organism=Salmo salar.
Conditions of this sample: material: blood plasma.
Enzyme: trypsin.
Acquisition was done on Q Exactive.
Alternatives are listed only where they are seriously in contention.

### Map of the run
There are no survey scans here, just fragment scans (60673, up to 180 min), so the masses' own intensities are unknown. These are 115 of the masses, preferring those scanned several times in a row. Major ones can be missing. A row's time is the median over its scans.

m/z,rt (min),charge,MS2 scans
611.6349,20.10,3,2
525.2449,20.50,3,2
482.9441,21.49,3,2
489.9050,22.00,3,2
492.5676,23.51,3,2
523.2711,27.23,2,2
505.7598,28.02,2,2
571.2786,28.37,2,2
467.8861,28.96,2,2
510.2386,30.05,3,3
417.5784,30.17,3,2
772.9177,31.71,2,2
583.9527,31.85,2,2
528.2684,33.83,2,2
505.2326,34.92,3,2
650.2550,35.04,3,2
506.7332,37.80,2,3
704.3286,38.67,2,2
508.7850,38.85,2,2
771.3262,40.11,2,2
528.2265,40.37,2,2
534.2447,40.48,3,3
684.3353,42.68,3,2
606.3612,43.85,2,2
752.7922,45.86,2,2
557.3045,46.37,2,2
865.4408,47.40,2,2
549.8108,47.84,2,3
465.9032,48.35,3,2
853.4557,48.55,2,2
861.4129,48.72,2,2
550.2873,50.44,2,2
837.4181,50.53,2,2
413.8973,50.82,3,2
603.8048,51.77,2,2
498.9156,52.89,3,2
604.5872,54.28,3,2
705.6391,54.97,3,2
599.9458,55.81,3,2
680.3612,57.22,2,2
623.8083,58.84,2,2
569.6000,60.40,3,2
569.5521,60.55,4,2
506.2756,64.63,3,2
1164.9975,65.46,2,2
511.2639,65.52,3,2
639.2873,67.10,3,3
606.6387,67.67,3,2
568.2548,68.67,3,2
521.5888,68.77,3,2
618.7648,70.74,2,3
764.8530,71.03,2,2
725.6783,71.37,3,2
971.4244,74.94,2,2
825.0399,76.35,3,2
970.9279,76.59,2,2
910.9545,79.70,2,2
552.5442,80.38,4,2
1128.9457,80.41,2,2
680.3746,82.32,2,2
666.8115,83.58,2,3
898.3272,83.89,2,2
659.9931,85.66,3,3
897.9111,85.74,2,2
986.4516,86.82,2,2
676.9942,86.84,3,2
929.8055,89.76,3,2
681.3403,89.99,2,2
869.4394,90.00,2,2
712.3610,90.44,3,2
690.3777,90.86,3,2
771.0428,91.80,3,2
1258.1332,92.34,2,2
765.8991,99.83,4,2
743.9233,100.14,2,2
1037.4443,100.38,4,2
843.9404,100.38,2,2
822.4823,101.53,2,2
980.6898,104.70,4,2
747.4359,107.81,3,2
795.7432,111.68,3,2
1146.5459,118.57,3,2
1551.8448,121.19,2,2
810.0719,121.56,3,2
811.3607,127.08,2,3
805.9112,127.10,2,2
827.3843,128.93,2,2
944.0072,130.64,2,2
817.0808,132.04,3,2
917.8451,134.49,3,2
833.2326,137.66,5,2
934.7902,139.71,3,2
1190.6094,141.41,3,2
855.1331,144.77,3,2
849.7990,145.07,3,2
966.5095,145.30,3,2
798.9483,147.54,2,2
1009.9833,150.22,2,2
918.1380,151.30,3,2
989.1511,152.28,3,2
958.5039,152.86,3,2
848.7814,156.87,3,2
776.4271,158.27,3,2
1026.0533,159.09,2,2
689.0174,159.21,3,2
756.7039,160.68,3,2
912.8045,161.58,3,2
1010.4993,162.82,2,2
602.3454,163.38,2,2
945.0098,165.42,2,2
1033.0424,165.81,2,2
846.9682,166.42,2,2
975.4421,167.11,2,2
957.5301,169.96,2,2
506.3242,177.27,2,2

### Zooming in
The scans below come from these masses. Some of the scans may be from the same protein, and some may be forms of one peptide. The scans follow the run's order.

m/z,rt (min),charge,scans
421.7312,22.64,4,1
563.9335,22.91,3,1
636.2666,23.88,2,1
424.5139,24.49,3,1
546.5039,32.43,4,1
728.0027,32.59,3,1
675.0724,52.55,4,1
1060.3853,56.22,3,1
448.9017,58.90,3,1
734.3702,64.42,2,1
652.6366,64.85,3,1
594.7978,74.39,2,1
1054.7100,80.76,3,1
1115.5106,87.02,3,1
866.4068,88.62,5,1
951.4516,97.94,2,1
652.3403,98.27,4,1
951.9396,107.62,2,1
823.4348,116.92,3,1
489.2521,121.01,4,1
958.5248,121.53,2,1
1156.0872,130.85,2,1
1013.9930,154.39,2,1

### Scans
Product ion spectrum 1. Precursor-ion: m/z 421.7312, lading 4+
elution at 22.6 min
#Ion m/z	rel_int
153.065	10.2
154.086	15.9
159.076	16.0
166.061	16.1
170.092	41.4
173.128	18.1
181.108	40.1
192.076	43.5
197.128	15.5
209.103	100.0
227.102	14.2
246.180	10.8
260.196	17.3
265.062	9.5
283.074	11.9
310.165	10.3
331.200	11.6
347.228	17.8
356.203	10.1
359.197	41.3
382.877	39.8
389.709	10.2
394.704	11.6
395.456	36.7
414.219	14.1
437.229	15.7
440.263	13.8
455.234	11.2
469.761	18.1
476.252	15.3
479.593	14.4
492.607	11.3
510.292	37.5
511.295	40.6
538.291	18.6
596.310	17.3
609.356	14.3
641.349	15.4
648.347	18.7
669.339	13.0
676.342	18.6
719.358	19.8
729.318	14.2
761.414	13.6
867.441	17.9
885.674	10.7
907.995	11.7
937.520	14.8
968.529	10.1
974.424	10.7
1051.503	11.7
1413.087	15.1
Ions assigned: 260.196 y2 +IK; 347.228 y3 +S; 510.292 y4 +Y; 609.356 y5 +V; 492.607 y12^3; 538.291 y13^3 +H; 209.103 b2 +AH; 669.339 b11^2; 181.108 a2
Assignment: AHC[Carbamidomethyl]VRPKPEVYSIK
Confidence in the match: 90%
From: LOW QUALITY PROTEIN: complement factor I (cfi, A0ABM3EF61)

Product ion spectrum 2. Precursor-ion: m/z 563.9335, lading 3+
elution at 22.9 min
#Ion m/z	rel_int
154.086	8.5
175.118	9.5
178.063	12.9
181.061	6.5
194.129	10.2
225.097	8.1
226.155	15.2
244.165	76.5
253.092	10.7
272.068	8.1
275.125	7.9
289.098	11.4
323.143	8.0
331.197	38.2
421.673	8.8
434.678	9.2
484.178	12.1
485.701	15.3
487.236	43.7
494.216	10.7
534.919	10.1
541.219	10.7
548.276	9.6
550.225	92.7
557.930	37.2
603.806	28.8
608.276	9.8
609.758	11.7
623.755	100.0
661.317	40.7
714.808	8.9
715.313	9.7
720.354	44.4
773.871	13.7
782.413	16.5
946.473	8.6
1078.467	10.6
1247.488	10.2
Ions assigned: 244.165 y2 +PK; 331.197 y3 +S; 603.806 y10^2; 661.317 y11^2 +D; 534.919 y14^3 +GSH; 484.178 b5; 421.673 b8^2 +SRD; 485.701 b9^2 +Q; 550.225 b10^2 +E; 623.755 b11^2 +F; 226.155 y2-H2O; 541.219 b10-H2O^2; 714.808 b13-H2O^2; 557.930 precursor-H2O^3; 225.097 internal SH; 253.092 internal HD; 715.313 b13-H2O^2 13C
Assignment: SGSHDSRDQEFISPK
Confidence in the match: 99%
From: LOW QUALITY PROTEIN: complement factor I (cfi, A0ABM3EF61)

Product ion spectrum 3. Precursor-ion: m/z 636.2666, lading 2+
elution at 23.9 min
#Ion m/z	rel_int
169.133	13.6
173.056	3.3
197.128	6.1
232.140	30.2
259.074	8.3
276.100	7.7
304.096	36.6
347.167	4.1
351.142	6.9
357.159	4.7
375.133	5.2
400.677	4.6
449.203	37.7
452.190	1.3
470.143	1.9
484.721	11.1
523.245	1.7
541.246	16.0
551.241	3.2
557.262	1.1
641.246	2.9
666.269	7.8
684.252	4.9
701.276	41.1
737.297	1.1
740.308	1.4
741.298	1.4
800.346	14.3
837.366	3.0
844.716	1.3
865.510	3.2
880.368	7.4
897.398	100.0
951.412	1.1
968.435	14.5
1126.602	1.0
Ions assigned: 232.140 y2 +GR; 347.167 y3 +D; 541.246 y5 +GH; 701.276 y6 +C[Carbamidomethyl]; 351.142 y6^2; 800.346 y7 +V; 400.677 y7^2; 897.398 y8 +P; 449.203 y8^2; 968.435 y9 +A; 484.721 y9^2; 173.056 b2 +DG; 304.096 b3 +M; 375.133 b4 +A; 684.252 y6-NH3; 880.368 y8-NH3; 951.412 y9-NH3; 276.100 a3; 169.133 internal PV-CO; 197.128 internal PV; 357.159 internal PVC[Carbamidomethyl]; 470.143 internal C[Carbamidomethyl]GHD; 551.241 internal PVC[Carbamidomethyl]GH; 666.269 internal PVC[Carbamidomethyl]GHD
Assignment: DGMAPVC[Carbamidomethyl]GHDGR
Confidence in the match: 99%
From: LOW QUALITY PROTEIN: complement factor I (cfi, A0ABM3EF61)

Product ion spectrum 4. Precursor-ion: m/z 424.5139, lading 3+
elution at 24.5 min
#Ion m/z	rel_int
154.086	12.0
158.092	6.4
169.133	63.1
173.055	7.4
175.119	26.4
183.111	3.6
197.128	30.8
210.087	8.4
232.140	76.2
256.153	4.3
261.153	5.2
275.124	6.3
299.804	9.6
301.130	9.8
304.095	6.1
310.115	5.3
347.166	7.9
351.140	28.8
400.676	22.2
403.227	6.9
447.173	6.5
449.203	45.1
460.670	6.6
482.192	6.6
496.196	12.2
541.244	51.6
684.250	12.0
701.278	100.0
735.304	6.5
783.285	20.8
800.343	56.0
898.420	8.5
The same neutral mass as scan 3, at another charge. Recurring here: that scan's y2, y3, y5, y6, y6^2, y7, y7^2 and y8^2.
Ions assigned: 175.119 y1 +R; 232.140 y2 +G; 347.166 y3 +D; 541.244 y5 +GH; 701.278 y6 +C[Carbamidomethyl]; 351.140 y6^2; 800.343 y7 +V; 400.676 y7^2; 449.203 y8^2 +P; 173.055 b2 +DG; 304.095 b3 +M; 158.092 y1-NH3; 684.250 y6-NH3; 169.133 internal PV-CO; 197.128 internal PV; 310.115 internal GHD
Assignment: DGMAPVC[Carbamidomethyl]GHDGR
Confidence in the match: 99%
From: LOW QUALITY PROTEIN: complement factor I (cfi, A0ABM3EF61)

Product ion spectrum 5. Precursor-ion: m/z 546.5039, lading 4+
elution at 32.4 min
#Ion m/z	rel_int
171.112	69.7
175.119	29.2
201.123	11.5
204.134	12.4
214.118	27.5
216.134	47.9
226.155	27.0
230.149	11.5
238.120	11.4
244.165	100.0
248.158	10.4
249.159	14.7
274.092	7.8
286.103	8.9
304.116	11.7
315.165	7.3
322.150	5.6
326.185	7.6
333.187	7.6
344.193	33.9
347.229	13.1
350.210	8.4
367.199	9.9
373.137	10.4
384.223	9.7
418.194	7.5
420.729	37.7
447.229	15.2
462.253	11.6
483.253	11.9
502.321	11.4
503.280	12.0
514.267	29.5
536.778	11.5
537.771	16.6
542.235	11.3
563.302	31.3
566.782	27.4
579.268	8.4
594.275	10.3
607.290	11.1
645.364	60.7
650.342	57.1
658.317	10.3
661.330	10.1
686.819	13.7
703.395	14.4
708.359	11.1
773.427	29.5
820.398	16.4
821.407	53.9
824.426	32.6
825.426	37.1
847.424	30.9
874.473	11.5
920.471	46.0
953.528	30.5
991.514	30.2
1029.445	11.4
Ions assigned: 347.229 y3 +SIK; 462.253 y4 +D; 563.302 y5 +T; 650.342 y6 +S; 216.134 b2 +SK; 344.193 b3 +Q; 658.317 b12^2; 686.819 b13^2 +G; 326.185 b3-H2O
Assignment: SKQPIM[Oxidation]SHFGGEGC[Carbamidomethyl]STDSIK at M+1
Confidence in the match: 80%
Competing matches: SKQPIMSH[Oxidation]FGGEGC[Carbamidomethyl]STDSIK at M+1 (5%); anything else (15%)
From: LOW QUALITY PROTEIN: complement factor I (cfi, A0ABM3EF61)

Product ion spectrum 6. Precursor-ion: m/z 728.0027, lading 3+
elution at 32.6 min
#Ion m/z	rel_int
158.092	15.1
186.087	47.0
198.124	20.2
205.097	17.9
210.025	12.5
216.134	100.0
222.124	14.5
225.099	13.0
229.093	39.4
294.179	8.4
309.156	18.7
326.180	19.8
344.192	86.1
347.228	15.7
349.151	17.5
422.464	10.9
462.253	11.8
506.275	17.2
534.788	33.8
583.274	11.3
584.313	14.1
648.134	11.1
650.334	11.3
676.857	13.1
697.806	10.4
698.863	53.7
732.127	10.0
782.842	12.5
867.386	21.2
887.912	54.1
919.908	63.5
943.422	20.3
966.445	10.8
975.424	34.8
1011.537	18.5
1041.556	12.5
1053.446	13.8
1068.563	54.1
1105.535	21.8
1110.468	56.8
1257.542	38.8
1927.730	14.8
Ions assigned: 347.228 y3 +SIK; 462.253 y4 +D; 650.334 y6 +ST; 867.386 y8 +GC[Carbamidomethyl]; 1053.446 y10 +GE; 1110.468 y11 +G; 1257.542 y12 +F; 697.806 y13^2 +H; 919.908 y17^2; 216.134 b2 +SK; 344.192 b3 +Q; 975.424 y18-NH3^2; 198.124 b2-H2O; 326.180 b3-H2O; 205.097 internal FG; 225.099 internal SH
Assignment: SKQPIM[Oxidation]SHFGGEGC[Carbamidomethyl]STDSIK
Confidence in the match: 99%
From: LOW QUALITY PROTEIN: complement factor I (cfi, A0ABM3EF61)

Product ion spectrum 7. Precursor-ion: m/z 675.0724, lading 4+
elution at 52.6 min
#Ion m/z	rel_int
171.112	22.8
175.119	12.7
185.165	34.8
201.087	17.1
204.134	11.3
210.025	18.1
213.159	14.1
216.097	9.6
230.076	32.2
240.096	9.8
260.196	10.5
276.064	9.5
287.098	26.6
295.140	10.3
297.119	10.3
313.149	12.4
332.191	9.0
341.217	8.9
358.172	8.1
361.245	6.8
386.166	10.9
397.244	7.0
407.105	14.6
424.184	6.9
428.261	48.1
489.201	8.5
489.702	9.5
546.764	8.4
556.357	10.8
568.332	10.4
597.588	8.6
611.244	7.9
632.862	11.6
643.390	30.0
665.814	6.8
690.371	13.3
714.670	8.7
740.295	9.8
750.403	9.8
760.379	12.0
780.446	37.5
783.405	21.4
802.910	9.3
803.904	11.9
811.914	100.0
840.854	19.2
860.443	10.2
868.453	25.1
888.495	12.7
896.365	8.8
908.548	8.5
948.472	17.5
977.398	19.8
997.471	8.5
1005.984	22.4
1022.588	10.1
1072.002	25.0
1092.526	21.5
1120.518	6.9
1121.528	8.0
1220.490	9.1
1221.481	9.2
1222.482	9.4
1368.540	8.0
Ions assigned: 175.119 y1 +R; 428.261 y4 +PVG; 556.357 y5 +K; 643.390 y6 +S; 780.446 y7 +H; 908.548 y8 +K; 1022.588 y9 +N; 568.332 y10^2 +I; 632.862 y11^2 +E; 690.371 y12^2 +D; 783.405 y14^2 +GE; 811.914 y15^2 +G; 868.453 y16^2 +L; 948.472 y17^2 +C[Carbamidomethyl]; 1005.984 y18^2 +D; 714.670 y19^3 +M; 171.112 b2 +AV; 802.910 y15-H2O^2; 997.471 y18-NH3^2; 230.076 internal ND; 276.064 internal DC[Carbamidomethyl]; 287.098 internal NDG; 386.166 internal VNDG; 407.105 internal MDC[Carbamidomethyl]
Assignment: AVNDGVMDC[Carbamidomethyl]LGGEDEINKHSKPVGR
Confidence in the match: 99%
From: LOW QUALITY PROTEIN: complement factor I (cfi, A0ABM3EF61)

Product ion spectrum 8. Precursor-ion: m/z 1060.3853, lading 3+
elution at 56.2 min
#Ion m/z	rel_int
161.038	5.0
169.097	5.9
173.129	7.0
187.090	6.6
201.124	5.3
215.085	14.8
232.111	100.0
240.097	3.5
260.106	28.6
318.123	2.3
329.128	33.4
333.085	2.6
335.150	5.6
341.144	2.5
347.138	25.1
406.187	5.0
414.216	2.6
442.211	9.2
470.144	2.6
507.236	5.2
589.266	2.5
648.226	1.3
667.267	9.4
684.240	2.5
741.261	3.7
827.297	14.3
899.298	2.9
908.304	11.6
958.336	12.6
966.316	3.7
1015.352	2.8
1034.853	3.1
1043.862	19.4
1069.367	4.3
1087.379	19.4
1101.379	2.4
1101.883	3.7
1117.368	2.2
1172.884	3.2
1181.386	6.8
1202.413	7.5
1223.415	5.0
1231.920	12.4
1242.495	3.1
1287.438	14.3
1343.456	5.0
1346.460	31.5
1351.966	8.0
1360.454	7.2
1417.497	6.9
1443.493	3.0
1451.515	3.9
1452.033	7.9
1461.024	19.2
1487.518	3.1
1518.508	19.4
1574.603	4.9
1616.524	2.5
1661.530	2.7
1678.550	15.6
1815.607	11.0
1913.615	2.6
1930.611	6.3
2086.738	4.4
Ions assigned: 335.150 y2 +C[Carbamidomethyl]R; 406.187 y3 +A; 507.236 y4 +T; 667.267 y5 +C[Carbamidomethyl]; 827.297 y6 +C[Carbamidomethyl]; 958.336 y7 +M; 1087.379 y8 +E; 1202.413 y9 +D; 1346.460 y11 +GS; 1518.508 y13 +GD; 1678.550 y14 +C[Carbamidomethyl]; 1815.607 y15 +H; 908.304 y15^2; 1930.611 y16 +D; 1015.352 y17^2 +V; 1043.862 y18^2 +G; 1101.379 y19^2 +D; 1181.386 y20^2 +C[Carbamidomethyl]; 1231.920 y21^2 +T; 1360.454 y23^2 +EQ; 260.106 b2 +C[Carbamidomethyl]V; 347.138 b3 +S; 589.266 b5 +LE; 318.123 y2-NH3; 1069.367 y8-H2O; 1661.530 y14-NH3; 899.298 y15-H2O^2; 1913.615 y16-NH3; 1034.853 y18-H2O^2; 1172.884 y20-NH3^2; 1287.438 y22-NH3^2; 1351.966 y23-NH3^2; 1451.515 y25-H2O^2; 329.128 b3-H2O; 442.211 b4-H2O; 232.111 a2; 173.129 internal SL-CO; 201.124 internal SL; 333.085 internal C[Carbamidomethyl]DG; 470.144 internal DHC[Carbamidomethyl]G; 1101.883 y19^2 13C
Assignment: C[Carbamidomethyl]VSLEQTC[Carbamidomethyl]DGVDHC[Carbamidomethyl]GDGSDEMC[Carbamidomethyl]C[Carbamidomethyl]TAC[Carbamidomethyl]R
Confidence in the match: 99%
From: LOW QUALITY PROTEIN: complement factor I (cfi, A0ABM3EF61)

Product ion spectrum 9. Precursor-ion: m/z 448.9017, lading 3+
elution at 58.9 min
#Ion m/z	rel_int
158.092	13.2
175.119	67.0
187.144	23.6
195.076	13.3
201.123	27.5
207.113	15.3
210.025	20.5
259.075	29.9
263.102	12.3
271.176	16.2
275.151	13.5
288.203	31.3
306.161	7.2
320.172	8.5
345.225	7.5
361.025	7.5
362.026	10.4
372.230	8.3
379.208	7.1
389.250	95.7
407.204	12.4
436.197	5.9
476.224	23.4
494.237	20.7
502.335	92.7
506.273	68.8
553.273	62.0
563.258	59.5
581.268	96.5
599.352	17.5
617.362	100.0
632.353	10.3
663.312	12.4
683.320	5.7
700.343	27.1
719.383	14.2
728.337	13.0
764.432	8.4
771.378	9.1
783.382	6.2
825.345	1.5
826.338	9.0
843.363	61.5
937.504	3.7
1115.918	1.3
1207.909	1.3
Ions assigned: 175.119 y1 +R; 288.203 y2 +I; 389.250 y3 +T; 502.335 y4 +L; 617.362 y5 +D; 764.432 y6 +F; 320.172 b2 +RY; 407.204 b3 +S; 494.237 b4 +S; 581.268 b5 +S; 728.337 b6 +F; 843.363 b7 +D; 158.092 y1-NH3; 271.176 y2-NH3; 599.352 y5-H2O; 476.224 b4-H2O; 563.258 b5-H2O; 825.345 b7-H2O; 826.338 b7-NH3; 379.208 a3; 553.273 a5; 700.343 a6; 263.102 internal FD
Assignment: RYSSSFDLTIR
Confidence in the match: 99%
From: NAD(P)(+)--arginine ADP-ribosyltransferase (LOC106602776, A0A1S3RFN6)

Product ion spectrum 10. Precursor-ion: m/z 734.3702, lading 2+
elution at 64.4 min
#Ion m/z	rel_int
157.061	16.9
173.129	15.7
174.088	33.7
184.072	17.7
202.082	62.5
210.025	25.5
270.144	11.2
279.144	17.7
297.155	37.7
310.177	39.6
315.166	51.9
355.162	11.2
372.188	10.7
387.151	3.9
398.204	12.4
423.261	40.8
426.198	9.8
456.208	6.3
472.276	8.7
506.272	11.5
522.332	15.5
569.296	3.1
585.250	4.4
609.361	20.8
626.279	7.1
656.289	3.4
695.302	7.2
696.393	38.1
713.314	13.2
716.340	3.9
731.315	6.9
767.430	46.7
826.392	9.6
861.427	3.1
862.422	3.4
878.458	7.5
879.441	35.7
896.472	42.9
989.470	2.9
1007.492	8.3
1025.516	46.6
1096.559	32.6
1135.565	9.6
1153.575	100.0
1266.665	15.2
Ions assigned: 310.177 y2 +YK; 423.261 y3 +L; 522.332 y4 +V; 609.361 y5 +S; 696.393 y6 +S; 767.430 y7 +A; 896.472 y8 +E; 1025.516 y9 +E; 1096.559 y10 +A; 1153.575 y11 +G; 1266.665 y12 +L; 202.082 b2 +NS; 315.166 b3 +L; 372.188 b4 +G; 878.458 y8-H2O; 879.441 y8-NH3; 1135.565 y11-H2O; 184.072 b2-H2O; 297.155 b3-H2O; 355.162 b4-NH3; 426.198 b5-NH3; 174.088 a2; 387.151 internal GAEE
Assignment: NSLGAEEASSVLYK
Confidence in the match: 99%
From: LOW QUALITY PROTEIN: complement factor I (cfi, A0ABM3EF61)

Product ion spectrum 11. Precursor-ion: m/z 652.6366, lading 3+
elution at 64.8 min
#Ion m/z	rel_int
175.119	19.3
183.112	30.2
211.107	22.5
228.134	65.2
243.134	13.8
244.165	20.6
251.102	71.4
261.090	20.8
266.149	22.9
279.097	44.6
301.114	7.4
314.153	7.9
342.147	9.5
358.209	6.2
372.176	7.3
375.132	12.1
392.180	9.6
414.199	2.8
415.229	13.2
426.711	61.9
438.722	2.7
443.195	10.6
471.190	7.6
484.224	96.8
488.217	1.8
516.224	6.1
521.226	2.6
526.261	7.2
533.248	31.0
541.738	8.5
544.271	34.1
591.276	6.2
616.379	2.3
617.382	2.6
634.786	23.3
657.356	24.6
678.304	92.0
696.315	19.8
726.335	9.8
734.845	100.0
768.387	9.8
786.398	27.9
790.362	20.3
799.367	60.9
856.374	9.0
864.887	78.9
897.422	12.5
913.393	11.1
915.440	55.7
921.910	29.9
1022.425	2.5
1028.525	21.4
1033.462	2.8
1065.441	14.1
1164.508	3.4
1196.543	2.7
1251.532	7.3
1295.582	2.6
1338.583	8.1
Ions assigned: 175.119 y1 +R; 533.248 y4 +PTC[Carbamidomethyl]; 696.315 y5 +Y; 426.711 y6^2 +R; 484.224 y7^2 +D; 541.738 y8^2 +D; 591.276 y9^2 +V; 634.786 y10^2 +S; 678.304 y11^2 +S; 734.845 y12^2 +L; 799.367 y13^2 +E; 864.887 y14^2 +M; 921.910 y15^2 +N; 228.134 b2 +LN; 488.217 b4 +ME; 516.224 y4-NH3; 1065.441 y8-NH3; 1164.508 y9-NH3; 1251.532 y10-NH3; 1338.583 y11-NH3; 726.335 y12-NH3^2; 790.362 y13-H2O^2; 856.374 y14-NH3^2; 913.393 y15-NH3^2; 211.107 b2-NH3; 342.147 b3-NH3; 471.190 b4-NH3; 243.134 internal EL; 261.090 internal ME; 375.132 internal NME
Assignment: LNMELSSVDDRYPTC[Carbamidomethyl]R
Confidence in the match: 99%
From: NAD(P)(+)--arginine ADP-ribosyltransferase (LOC106602776, A0A1S3RFN6)
Likely also present: DYIEELQGNPK (2+, m/z 653.32): 244.165 y2; 279.097 b2; 358.209 y3; 392.180 b3; 415.229 y4; 521.226 b4

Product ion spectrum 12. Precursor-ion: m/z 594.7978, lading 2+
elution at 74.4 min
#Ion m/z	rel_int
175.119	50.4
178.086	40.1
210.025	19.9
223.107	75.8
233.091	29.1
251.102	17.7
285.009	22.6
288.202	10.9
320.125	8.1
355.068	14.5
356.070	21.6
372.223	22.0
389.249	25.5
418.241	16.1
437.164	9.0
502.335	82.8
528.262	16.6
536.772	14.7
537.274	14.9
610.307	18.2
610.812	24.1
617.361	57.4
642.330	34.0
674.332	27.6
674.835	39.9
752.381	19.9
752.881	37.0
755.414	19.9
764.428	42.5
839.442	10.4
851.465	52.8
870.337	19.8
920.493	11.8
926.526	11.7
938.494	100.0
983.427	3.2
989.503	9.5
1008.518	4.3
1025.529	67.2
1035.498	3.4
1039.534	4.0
Relative to scan 9, this peptide measures about 156.10 Da lighter. Recurring here: that scan's y1, y2, y3, y4, y5 and y6. Shifted by that mass: scan 9's b3 to 251.102 (b2 here).
Ions assigned: 175.119 y1 +R; 288.202 y2 +I; 389.249 y3 +T; 502.335 y4 +L; 617.361 y5 +D; 764.428 y6 +F; 851.465 y7 +S; 938.494 y8 +S; 1025.529 y9 +S; 251.102 b2 +YS; 372.223 y3-NH3; 920.493 y8-H2O; 233.091 b2-H2O; 320.125 b3-H2O; 223.107 a2; 437.164 internal SSFD
Assignment: YSSSFDLTIR
Confidence in the match: 99%
From: NAD(P)(+)--arginine ADP-ribosyltransferase (LOC106602776, A0A1S3RFN6)

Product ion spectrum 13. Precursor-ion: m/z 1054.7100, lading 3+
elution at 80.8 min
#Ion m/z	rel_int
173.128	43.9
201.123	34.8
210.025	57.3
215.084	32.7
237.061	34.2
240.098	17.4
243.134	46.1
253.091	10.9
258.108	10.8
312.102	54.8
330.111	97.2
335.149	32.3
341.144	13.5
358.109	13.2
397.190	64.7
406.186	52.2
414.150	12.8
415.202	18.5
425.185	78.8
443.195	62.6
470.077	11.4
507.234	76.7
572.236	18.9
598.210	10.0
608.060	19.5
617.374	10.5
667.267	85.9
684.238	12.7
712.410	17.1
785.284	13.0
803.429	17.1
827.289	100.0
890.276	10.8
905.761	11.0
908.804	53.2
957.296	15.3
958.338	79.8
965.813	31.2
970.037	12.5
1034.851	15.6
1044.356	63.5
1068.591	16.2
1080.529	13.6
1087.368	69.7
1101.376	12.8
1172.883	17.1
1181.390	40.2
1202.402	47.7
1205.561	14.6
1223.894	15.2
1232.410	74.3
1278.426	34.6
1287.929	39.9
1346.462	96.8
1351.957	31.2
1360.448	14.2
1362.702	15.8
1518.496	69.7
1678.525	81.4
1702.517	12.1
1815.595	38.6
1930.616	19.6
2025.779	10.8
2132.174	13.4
Compared with scan 8, the neutral mass is about 17.03 Da lighter. Shared peaks include scan 8's y11, y13, y14, y15, y16, y19^2, y20^2 and y23^2. Shifted by that mass: scan 8's b3 to 330.111, b5 to 572.236.
Ions assigned: 335.149 y2 +C[Carbamidomethyl]R; 406.186 y3 +A; 507.234 y4 +T; 667.267 y5 +C[Carbamidomethyl]; 827.289 y6 +C[Carbamidomethyl]; 414.150 y6^2; 958.338 y7 +M; 1087.368 y8 +E; 1202.402 y9 +D; 1346.462 y11 +GS; 1518.496 y13 +GD; 1678.525 y14 +C[Carbamidomethyl]; 1815.595 y15 +H; 1930.616 y16 +D; 965.813 y16^2; 1101.376 y19^2 +DGV; 1181.390 y20^2 +C[Carbamidomethyl]; 1360.448 y23^2 +EQT; 330.111 b3 +C[Pyro-carbamidomethyl]VS; 443.195 b4 +L; 572.236 b5 +E; 957.296 y16-NH3^2; 1034.851 y18-H2O^2; 1172.883 y20-NH3^2; 1351.957 y23-NH3^2; 312.102 b3-H2O; 425.185 b4-H2O; 215.084 a2; 415.202 a4; 173.128 internal SL-CO; 201.123 internal SL; 240.098 internal EQ-H2O; 243.134 internal LE; 253.091 internal DH; 258.108 internal EQ
Assignment: C[Pyro-carbamidomethyl]VSLEQTC[Carbamidomethyl]DGVDHC[Carbamidomethyl]GDGSDEMC[Carbamidomethyl]C[Carbamidomethyl]TAC[Carbamidomethyl]R
Confidence in the match: 70%
Competing matches: anything else (30%)
From: LOW QUALITY PROTEIN: complement factor I (cfi, A0ABM3EF61), if the peptide is right

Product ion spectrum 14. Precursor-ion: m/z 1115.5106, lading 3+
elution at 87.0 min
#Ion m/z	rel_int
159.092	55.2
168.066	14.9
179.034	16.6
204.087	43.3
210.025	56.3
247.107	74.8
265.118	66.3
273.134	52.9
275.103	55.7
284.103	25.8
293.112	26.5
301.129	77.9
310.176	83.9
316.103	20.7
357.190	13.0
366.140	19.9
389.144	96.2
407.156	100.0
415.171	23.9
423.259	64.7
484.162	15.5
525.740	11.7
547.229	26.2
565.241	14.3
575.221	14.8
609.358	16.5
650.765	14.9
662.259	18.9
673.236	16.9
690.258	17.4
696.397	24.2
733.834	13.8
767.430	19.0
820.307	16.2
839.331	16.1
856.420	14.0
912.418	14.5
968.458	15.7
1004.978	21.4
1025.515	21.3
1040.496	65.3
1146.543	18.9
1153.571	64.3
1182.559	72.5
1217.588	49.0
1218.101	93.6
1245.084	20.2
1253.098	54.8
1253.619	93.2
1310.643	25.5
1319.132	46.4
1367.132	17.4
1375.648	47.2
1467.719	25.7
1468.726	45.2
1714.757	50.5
Ions assigned: 310.176 y2 +YK; 423.259 y3 +L; 609.358 y5 +SV; 696.397 y6 +S; 767.430 y7 +A; 1025.515 y9 +EE; 1153.571 y11 +GA; 1467.719 y14 +NSL; 1146.543 y21^2; 1217.588 y23^2 +AA; 1253.098 y24^2 +A; 1375.648 y26^2 +NM; 293.112 b2 +EY; 407.156 b3 +N; 1367.132 y26-NH3^2; 275.103 b2-H2O; 389.144 b3-H2O; 575.221 b4-H2O; 690.258 b5-NH3; 820.307 b6-H2O; 265.118 a2; 273.134 internal NW-CO; 301.129 internal NW; 415.171 internal NWN; 484.162 internal AC[Carbamidomethyl]HD; 159.092 immonium W; 1468.726 y14 13C
Assignment: EYNWNMAAANVAC[Carbamidomethyl]HDKNSLGAEEASSVLYK at M+2
Confidence in the match: 90%
From: LOW QUALITY PROTEIN: complement factor I (cfi, A0ABM3EF61)

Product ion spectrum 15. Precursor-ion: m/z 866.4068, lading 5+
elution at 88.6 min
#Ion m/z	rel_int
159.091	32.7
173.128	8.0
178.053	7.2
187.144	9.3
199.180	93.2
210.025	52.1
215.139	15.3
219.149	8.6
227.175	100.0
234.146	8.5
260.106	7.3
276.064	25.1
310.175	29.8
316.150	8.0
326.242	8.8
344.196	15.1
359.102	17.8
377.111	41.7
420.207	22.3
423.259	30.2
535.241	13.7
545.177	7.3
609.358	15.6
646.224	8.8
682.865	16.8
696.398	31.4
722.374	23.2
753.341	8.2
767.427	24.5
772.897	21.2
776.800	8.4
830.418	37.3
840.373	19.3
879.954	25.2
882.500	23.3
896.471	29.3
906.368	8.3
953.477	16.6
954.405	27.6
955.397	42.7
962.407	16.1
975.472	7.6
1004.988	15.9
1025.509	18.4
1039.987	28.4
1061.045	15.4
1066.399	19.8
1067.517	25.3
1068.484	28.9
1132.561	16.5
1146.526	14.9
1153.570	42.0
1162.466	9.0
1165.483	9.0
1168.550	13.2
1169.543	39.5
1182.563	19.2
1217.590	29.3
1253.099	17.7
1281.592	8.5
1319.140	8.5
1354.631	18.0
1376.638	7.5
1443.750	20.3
Ions assigned: 310.175 y2 +YK; 423.259 y3 +L; 609.358 y5 +SV; 696.398 y6 +S; 767.427 y7 +A; 896.471 y8 +E; 1025.509 y9 +E; 1153.570 y11 +GA; 1039.987 y19^2; 1217.590 y23^2; 1253.099 y24^2 +A; 227.175 b2 +LL; 326.242 b3 +V; 199.180 a2; 159.091 immonium W
Assignment: LLVC[Carbamidomethyl]GDGGGREYNWNMAAANVAC[Carbamidomethyl]HDKNSLGAEEASSVLYK at M+1
Confidence in the match: 80%
Competing matches: anything else (20%)
From: LOW QUALITY PROTEIN: complement factor I (cfi, A0ABM3EF61), if the peptide is right

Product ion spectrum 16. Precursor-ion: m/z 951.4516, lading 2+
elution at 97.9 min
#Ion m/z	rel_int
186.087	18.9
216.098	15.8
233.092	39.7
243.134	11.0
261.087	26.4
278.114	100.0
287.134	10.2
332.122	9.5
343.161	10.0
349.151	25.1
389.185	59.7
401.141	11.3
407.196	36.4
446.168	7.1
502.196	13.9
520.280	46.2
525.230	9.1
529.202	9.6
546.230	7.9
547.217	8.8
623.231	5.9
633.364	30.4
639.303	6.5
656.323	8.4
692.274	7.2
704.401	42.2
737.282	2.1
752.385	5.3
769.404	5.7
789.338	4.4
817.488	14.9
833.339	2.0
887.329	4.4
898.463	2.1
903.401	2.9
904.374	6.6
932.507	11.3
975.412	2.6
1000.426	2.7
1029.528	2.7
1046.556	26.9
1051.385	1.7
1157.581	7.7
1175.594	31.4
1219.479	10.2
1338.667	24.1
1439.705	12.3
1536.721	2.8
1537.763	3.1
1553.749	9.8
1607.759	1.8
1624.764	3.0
Ions assigned: 407.196 y3 +EMK; 520.280 y4 +I; 633.364 y5 +L; 704.401 y6 +A; 817.488 y7 +I; 932.507 y8 +D; 1046.556 y9 +N; 1175.594 y10 +E; 1338.667 y11 +Y; 1439.705 y12 +T; 1553.749 y13 +N; 278.114 b2 +YN; 349.151 b3 +A; 1624.764 b14; 389.185 y3-H2O; 1029.528 y9-NH3; 1157.581 y10-H2O; 1536.721 y13-NH3; 1607.759 y14-NH3; 261.087 b2-NH3; 332.122 b3-NH3; 446.168 b4-NH3; 546.230 b5-H2O; 547.217 b5-NH3; 186.087 internal NA; 216.098 internal NT; 243.134 internal IE; 287.134 internal ANT; 343.161 internal NDI
Assignment: YNANTYENDIALIEMK
Confidence in the match: 99%
From: LOW QUALITY PROTEIN: complement factor I (cfi, A0ABM3EF61)

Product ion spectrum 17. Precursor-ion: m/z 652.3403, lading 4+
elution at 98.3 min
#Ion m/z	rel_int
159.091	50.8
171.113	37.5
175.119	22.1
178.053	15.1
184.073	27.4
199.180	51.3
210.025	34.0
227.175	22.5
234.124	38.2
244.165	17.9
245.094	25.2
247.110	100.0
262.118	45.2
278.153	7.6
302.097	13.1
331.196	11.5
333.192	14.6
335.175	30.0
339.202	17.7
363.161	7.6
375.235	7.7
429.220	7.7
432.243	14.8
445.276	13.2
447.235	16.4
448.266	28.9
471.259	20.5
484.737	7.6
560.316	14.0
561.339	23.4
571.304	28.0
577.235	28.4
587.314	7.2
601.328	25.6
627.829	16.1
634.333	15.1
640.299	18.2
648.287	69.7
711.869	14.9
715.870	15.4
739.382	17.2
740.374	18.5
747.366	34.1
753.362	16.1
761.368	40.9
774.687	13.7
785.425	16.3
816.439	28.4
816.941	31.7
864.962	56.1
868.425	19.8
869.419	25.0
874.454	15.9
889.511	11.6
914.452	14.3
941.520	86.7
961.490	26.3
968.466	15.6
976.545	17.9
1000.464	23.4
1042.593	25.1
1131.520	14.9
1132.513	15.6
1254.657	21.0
Ions assigned: 175.119 y1 +R; 648.287 y5; 761.368 y6 +I; 874.454 y7 +L; 961.490 y8 +S; 429.220 y7-NH3^2; 159.091 immonium W
Assignment: KKDGESSDVLLWANVSLIANC[Carbamidomethyl]QR at M+3
Confidence in the match: 60%
Competing matches: anything else (40%)
From: LOW QUALITY PROTEIN: complement factor I (cfi, A0ABM3EF61), if the peptide is right

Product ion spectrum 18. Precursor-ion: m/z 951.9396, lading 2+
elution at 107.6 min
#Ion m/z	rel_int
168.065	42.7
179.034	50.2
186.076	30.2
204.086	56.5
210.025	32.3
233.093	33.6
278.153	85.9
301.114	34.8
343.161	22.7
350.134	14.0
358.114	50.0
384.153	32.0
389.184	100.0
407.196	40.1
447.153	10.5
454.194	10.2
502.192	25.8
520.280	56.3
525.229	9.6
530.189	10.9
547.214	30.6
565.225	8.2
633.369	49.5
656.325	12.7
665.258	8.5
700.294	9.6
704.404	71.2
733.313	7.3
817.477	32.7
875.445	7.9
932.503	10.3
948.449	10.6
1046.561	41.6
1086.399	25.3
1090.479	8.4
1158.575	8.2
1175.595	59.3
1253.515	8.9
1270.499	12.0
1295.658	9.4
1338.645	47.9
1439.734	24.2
Compared with scan 16, the neutral mass is about 0.98 Da heavier. Shared peaks include scan 16's y5, y6, y7, y8, y9, y10, y11 and y12. Shifted by that mass: scan 16's b3 to 350.134.
Ions assigned: 278.153 y2 +MK; 407.196 y3 +E; 520.280 y4 +I; 633.369 y5 +L; 704.404 y6 +A; 817.477 y7 +I; 932.503 y8 +D; 1046.561 y9 +N; 1175.595 y10 +E; 1338.645 y11 +Y; 1439.734 y12 +T; 350.134 b3 +YN[Deamidated]A; 565.225 b5 +NT; 1086.399 b9; 1270.499 b11 +IA; 389.184 y3-H2O; 1158.575 y10-NH3; 447.153 b4-NH3; 547.214 b5-H2O; 1253.515 b11-NH3; 301.114 internal N[Deamidated]AN; 343.161 internal NDI
Assignment: YN[Deamidated]ANTYENDIALIEMK
Confidence in the match: 98%
From: LOW QUALITY PROTEIN: complement factor I (cfi, A0ABM3EF61)

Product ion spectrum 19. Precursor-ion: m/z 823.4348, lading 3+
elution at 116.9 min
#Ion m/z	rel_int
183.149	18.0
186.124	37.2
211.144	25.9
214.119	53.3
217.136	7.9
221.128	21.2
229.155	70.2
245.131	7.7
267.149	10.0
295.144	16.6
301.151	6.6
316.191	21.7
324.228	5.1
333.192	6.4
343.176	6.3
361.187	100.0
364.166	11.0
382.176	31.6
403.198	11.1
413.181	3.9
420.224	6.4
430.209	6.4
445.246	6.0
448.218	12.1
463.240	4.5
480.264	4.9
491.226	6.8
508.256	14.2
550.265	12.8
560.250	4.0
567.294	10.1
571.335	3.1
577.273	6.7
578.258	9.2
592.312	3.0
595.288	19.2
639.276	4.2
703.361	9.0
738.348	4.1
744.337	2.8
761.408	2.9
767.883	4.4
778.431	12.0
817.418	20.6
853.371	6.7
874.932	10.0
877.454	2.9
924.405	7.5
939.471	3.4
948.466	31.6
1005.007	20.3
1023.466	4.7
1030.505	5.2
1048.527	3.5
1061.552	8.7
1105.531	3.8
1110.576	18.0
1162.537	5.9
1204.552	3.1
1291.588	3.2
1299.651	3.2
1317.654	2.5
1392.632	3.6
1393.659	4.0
Ions assigned: 778.431 y6; 703.361 y13^2; 767.883 y14^2 +E; 817.418 y15^2 +V; 874.932 y16^2 +D; 948.466 y17^2 +F; 1005.007 y18^2 +I; 1061.552 y19^2 +L; 761.408 y6-NH3; 1030.505 y9-NH3; 1317.654 y12-NH3; 221.128 a2
Assignment: TFPLIFDVEASSLGPDANVYRR at M+1
Confidence in the match: 90%
From: NAD(P)(+)--arginine ADP-ribosyltransferase (LOC106602776, A0A1S3RFN6)

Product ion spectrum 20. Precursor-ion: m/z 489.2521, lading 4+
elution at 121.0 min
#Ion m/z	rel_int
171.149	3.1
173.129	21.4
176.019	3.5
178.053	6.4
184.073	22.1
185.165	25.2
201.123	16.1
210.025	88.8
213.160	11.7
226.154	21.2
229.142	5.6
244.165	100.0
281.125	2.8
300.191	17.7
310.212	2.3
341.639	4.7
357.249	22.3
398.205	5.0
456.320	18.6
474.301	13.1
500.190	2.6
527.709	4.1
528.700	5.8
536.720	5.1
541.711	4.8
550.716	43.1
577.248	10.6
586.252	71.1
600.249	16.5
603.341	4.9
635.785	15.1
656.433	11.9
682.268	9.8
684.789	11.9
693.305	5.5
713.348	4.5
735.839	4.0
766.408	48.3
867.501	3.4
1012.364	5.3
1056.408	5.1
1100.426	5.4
Ions assigned: 244.165 y2 +PK; 357.249 y3 +L; 456.320 y4 +V; 656.433 y6 +SI; 713.348 y13^2; 682.268 b6; 1100.426 b10; 226.154 y2-H2O; 398.205 b4-H2O; 300.191 internal VSI; 310.212 internal VLP
Assignment: VQTSIDEMTGVVSIVLPK with a calcium ion in place of two protons (+37.947 Da) (unlocalised)
Confidence in the match: 40%
Competing matches: anything else (60%)
From: LOW QUALITY PROTEIN: complement factor I (cfi, A0ABM3EF61), if the peptide is right

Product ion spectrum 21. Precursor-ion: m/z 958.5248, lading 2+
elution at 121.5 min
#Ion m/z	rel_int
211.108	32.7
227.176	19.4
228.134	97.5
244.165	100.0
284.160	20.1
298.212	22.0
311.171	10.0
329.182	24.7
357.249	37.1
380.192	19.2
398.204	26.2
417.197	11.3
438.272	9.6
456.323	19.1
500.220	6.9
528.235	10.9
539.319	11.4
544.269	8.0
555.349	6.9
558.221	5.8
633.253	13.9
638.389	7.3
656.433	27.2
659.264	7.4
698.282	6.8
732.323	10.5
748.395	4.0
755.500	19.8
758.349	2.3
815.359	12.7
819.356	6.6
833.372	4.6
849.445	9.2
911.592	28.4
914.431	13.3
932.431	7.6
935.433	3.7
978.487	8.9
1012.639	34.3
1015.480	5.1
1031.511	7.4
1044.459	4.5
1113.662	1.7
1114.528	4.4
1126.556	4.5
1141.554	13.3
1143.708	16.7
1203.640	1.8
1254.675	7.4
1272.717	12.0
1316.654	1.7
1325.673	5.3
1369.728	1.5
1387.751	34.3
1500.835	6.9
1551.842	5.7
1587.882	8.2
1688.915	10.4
Ions assigned: 244.165 y2 +PK; 357.249 y3 +L; 456.323 y4 +V; 656.433 y6 +SI; 755.500 y7 +V; 911.592 y9 +GV; 1012.639 y10 +T; 1272.717 y12 +EM; 1387.751 y13 +D; 1500.835 y14 +I; 1688.915 y16 +TS; 228.134 b2 +VQ; 329.182 b3 +T; 1369.728 y13-H2O; 211.108 b2-NH3; 311.171 b3-H2O; 398.204 b4-H2O; 1044.459 b10-H2O; 417.197 internal TSID
Assignment: VQTSIDEMTGVVSIVLPK
Confidence in the match: 99%
From: LOW QUALITY PROTEIN: complement factor I (cfi, A0ABM3EF61)

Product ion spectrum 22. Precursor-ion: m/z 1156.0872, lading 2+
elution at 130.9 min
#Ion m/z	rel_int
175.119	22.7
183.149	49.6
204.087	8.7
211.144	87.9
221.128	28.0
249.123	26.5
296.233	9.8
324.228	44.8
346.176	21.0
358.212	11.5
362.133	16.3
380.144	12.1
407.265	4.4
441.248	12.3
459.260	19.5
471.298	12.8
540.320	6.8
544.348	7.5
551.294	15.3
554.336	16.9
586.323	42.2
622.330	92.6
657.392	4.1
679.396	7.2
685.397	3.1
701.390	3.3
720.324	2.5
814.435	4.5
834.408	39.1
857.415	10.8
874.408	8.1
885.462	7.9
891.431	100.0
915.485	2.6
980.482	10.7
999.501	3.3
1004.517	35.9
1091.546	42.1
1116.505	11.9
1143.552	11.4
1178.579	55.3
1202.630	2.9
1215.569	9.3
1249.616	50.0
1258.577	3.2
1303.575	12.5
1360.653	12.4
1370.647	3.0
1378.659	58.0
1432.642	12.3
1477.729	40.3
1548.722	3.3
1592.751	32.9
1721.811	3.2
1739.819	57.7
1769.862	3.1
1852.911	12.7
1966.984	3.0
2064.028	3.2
Ions assigned: 175.119 y1 +R; 551.294 y4 +NVY; 622.330 y5 +A; 834.408 y7 +PD; 891.431 y8 +G; 1004.517 y9 +L; 1091.546 y10 +S; 1178.579 y11 +S; 1249.616 y12 +A; 1378.659 y13 +E; 1592.751 y15 +DV; 1739.819 y16 +F; 1852.911 y17 +I; 249.123 b2 +TF; 346.176 b3 +P; 459.260 b4 +L; 720.324 y6-NH3; 874.408 y8-NH3; 1360.653 y13-H2O; 1721.811 y16-H2O; 441.248 b4-H2O; 554.336 b5-H2O; 221.128 a2; 183.149 internal PL-CO; 211.144 internal PL; 324.228 internal PLI; 358.212 internal FPL; 471.298 internal FPLI; 586.323 internal PLIFD
Assignment: TFPLIFDVEASSLGPDANVYR
Confidence in the match: 99%
From: NAD(P)(+)--arginine ADP-ribosyltransferase (LOC106602776, A0A1S3RFN6)

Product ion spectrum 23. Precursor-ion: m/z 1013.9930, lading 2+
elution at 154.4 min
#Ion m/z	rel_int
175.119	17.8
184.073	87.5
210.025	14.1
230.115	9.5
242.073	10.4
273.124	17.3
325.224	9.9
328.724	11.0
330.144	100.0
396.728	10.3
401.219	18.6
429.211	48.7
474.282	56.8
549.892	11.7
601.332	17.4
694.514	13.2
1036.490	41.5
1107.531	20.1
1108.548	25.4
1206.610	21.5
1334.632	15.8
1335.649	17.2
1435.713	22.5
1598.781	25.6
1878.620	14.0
Ions assigned: 175.119 y1 +R; 474.282 y3 +WI; 1036.490 y7; 1107.531 y8 +A; 1206.610 y9 +V; 1435.713 y11 +TQ; 1598.781 y12 +Y; 273.124 b2 +[Formyl]-FP; 330.144 b3 +G; 429.211 b4 +V; 401.219 a4; 230.115 internal TQ
Assignment: [Formyl]-FPGVYTQVAHYFDWIR
Confidence in the match: 85%
Competing matches: anything else (15%)
From: LOW QUALITY PROTEIN: complement factor I (cfi, A0ABM3EF61)

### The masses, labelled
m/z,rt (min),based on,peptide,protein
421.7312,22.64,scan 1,AHC[Carbamidomethyl]VRPKPEVYSIK,cfi
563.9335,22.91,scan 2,SGSHDSRDQEFISPK,cfi
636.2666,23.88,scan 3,DGMAPVC[Carbamidomethyl]GHDGR,cfi
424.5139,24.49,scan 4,DGMAPVC[Carbamidomethyl]GHDGR,cfi
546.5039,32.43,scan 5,SKQPIM[Oxidation]SHFGGEGC[Carbamidomethyl]STDSIK at M+1 (site uncertain),cfi
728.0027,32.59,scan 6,SKQPIM[Oxidation]SHFGGEGC[Carbamidomethyl]STDSIK,cfi
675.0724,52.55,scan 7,AVNDGVMDC[Carbamidomethyl]LGGEDEINKHSKPVGR,cfi
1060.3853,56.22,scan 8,C[Carbamidomethyl]VSLEQTC[Carbamidomethyl]DGVDHC[Carbamidomethyl]GDGSDEMC[Carbamidomethyl]C[Carbamidomethyl]TAC[Carbamidomethyl]R,cfi
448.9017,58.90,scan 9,RYSSSFDLTIR,NAD(P)(+)--arginine ADP-ribosyltransferase (A0A1S3RFN6)
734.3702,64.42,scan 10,NSLGAEEASSVLYK,cfi
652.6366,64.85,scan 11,LNMELSSVDDRYPTC[Carbamidomethyl]R,NAD(P)(+)--arginine ADP-ribosyltransferase (A0A1S3RFN6)
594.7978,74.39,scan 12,YSSSFDLTIR,NAD(P)(+)--arginine ADP-ribosyltransferase (A0A1S3RFN6)
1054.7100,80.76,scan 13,C[Pyro-carbamidomethyl]VSLEQTC[Carbamidomethyl]DGVDHC[Carbamidomethyl]GDGSDEMC[Carbamidomethyl]C[Carbamidomethyl]TAC[Carbamidomethyl]R (uncertain),"cfi, if the peptide is right"
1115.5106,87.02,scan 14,EYNWNMAAANVAC[Carbamidomethyl]HDKNSLGAEEASSVLYK at M+2,cfi
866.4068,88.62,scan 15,LLVC[Carbamidomethyl]GDGGGREYNWNMAAANVAC[Carbamidomethyl]HDKNSLGAEEASSVLYK at M+1 (uncertain),"cfi, if the peptide is right"
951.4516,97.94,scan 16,YNANTYENDIALIEMK,cfi
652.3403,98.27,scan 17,KKDGESSDVLLWANVSLIANC[Carbamidomethyl]QR at M+3 (uncertain),"cfi, if the peptide is right"
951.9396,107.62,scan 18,YN[Deamidated]ANTYENDIALIEMK,cfi
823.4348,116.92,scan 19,TFPLIFDVEASSLGPDANVYRR at M+1,NAD(P)(+)--arginine ADP-ribosyltransferase (A0A1S3RFN6)
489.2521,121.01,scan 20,VQTSIDEMTGVVSIVLPK with a calcium ion in place of two protons (+37.947 Da) (unlocalised) (only a guess),"cfi, if the peptide is right"
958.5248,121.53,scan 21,VQTSIDEMTGVVSIVLPK,cfi
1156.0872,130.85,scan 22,TFPLIFDVEASSLGPDANVYR,NAD(P)(+)--arginine ADP-ribosyltransferase (A0A1S3RFN6)
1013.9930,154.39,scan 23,[Formyl]-FPGVYTQVAHYFDWIR,cfi

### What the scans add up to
- Scans 1, 2, 3, 4, 5, 6, 7, 8, 10, 14, 16, 18, 21 and 23: 11 peptides of LOW QUALITY PROTEIN: complement factor I (cfi, A0ABM3EF61). These scans cover residues 147-158, 173-210, 231-260, 323-349, 366-405, 484-497, 524-539 and 659-674 of its 687 residues. Scans 13, 15, 17 and 20 may belong here too.
- Scans 9, 11, 12, 19 and 22: 5 peptides of NAD(P)(+)--arginine ADP-ribosyltransferase (LOC106602776, A0A1S3RFN6). These scans cover residues 32-47, 105-126 and 192-202 of its 272 residues.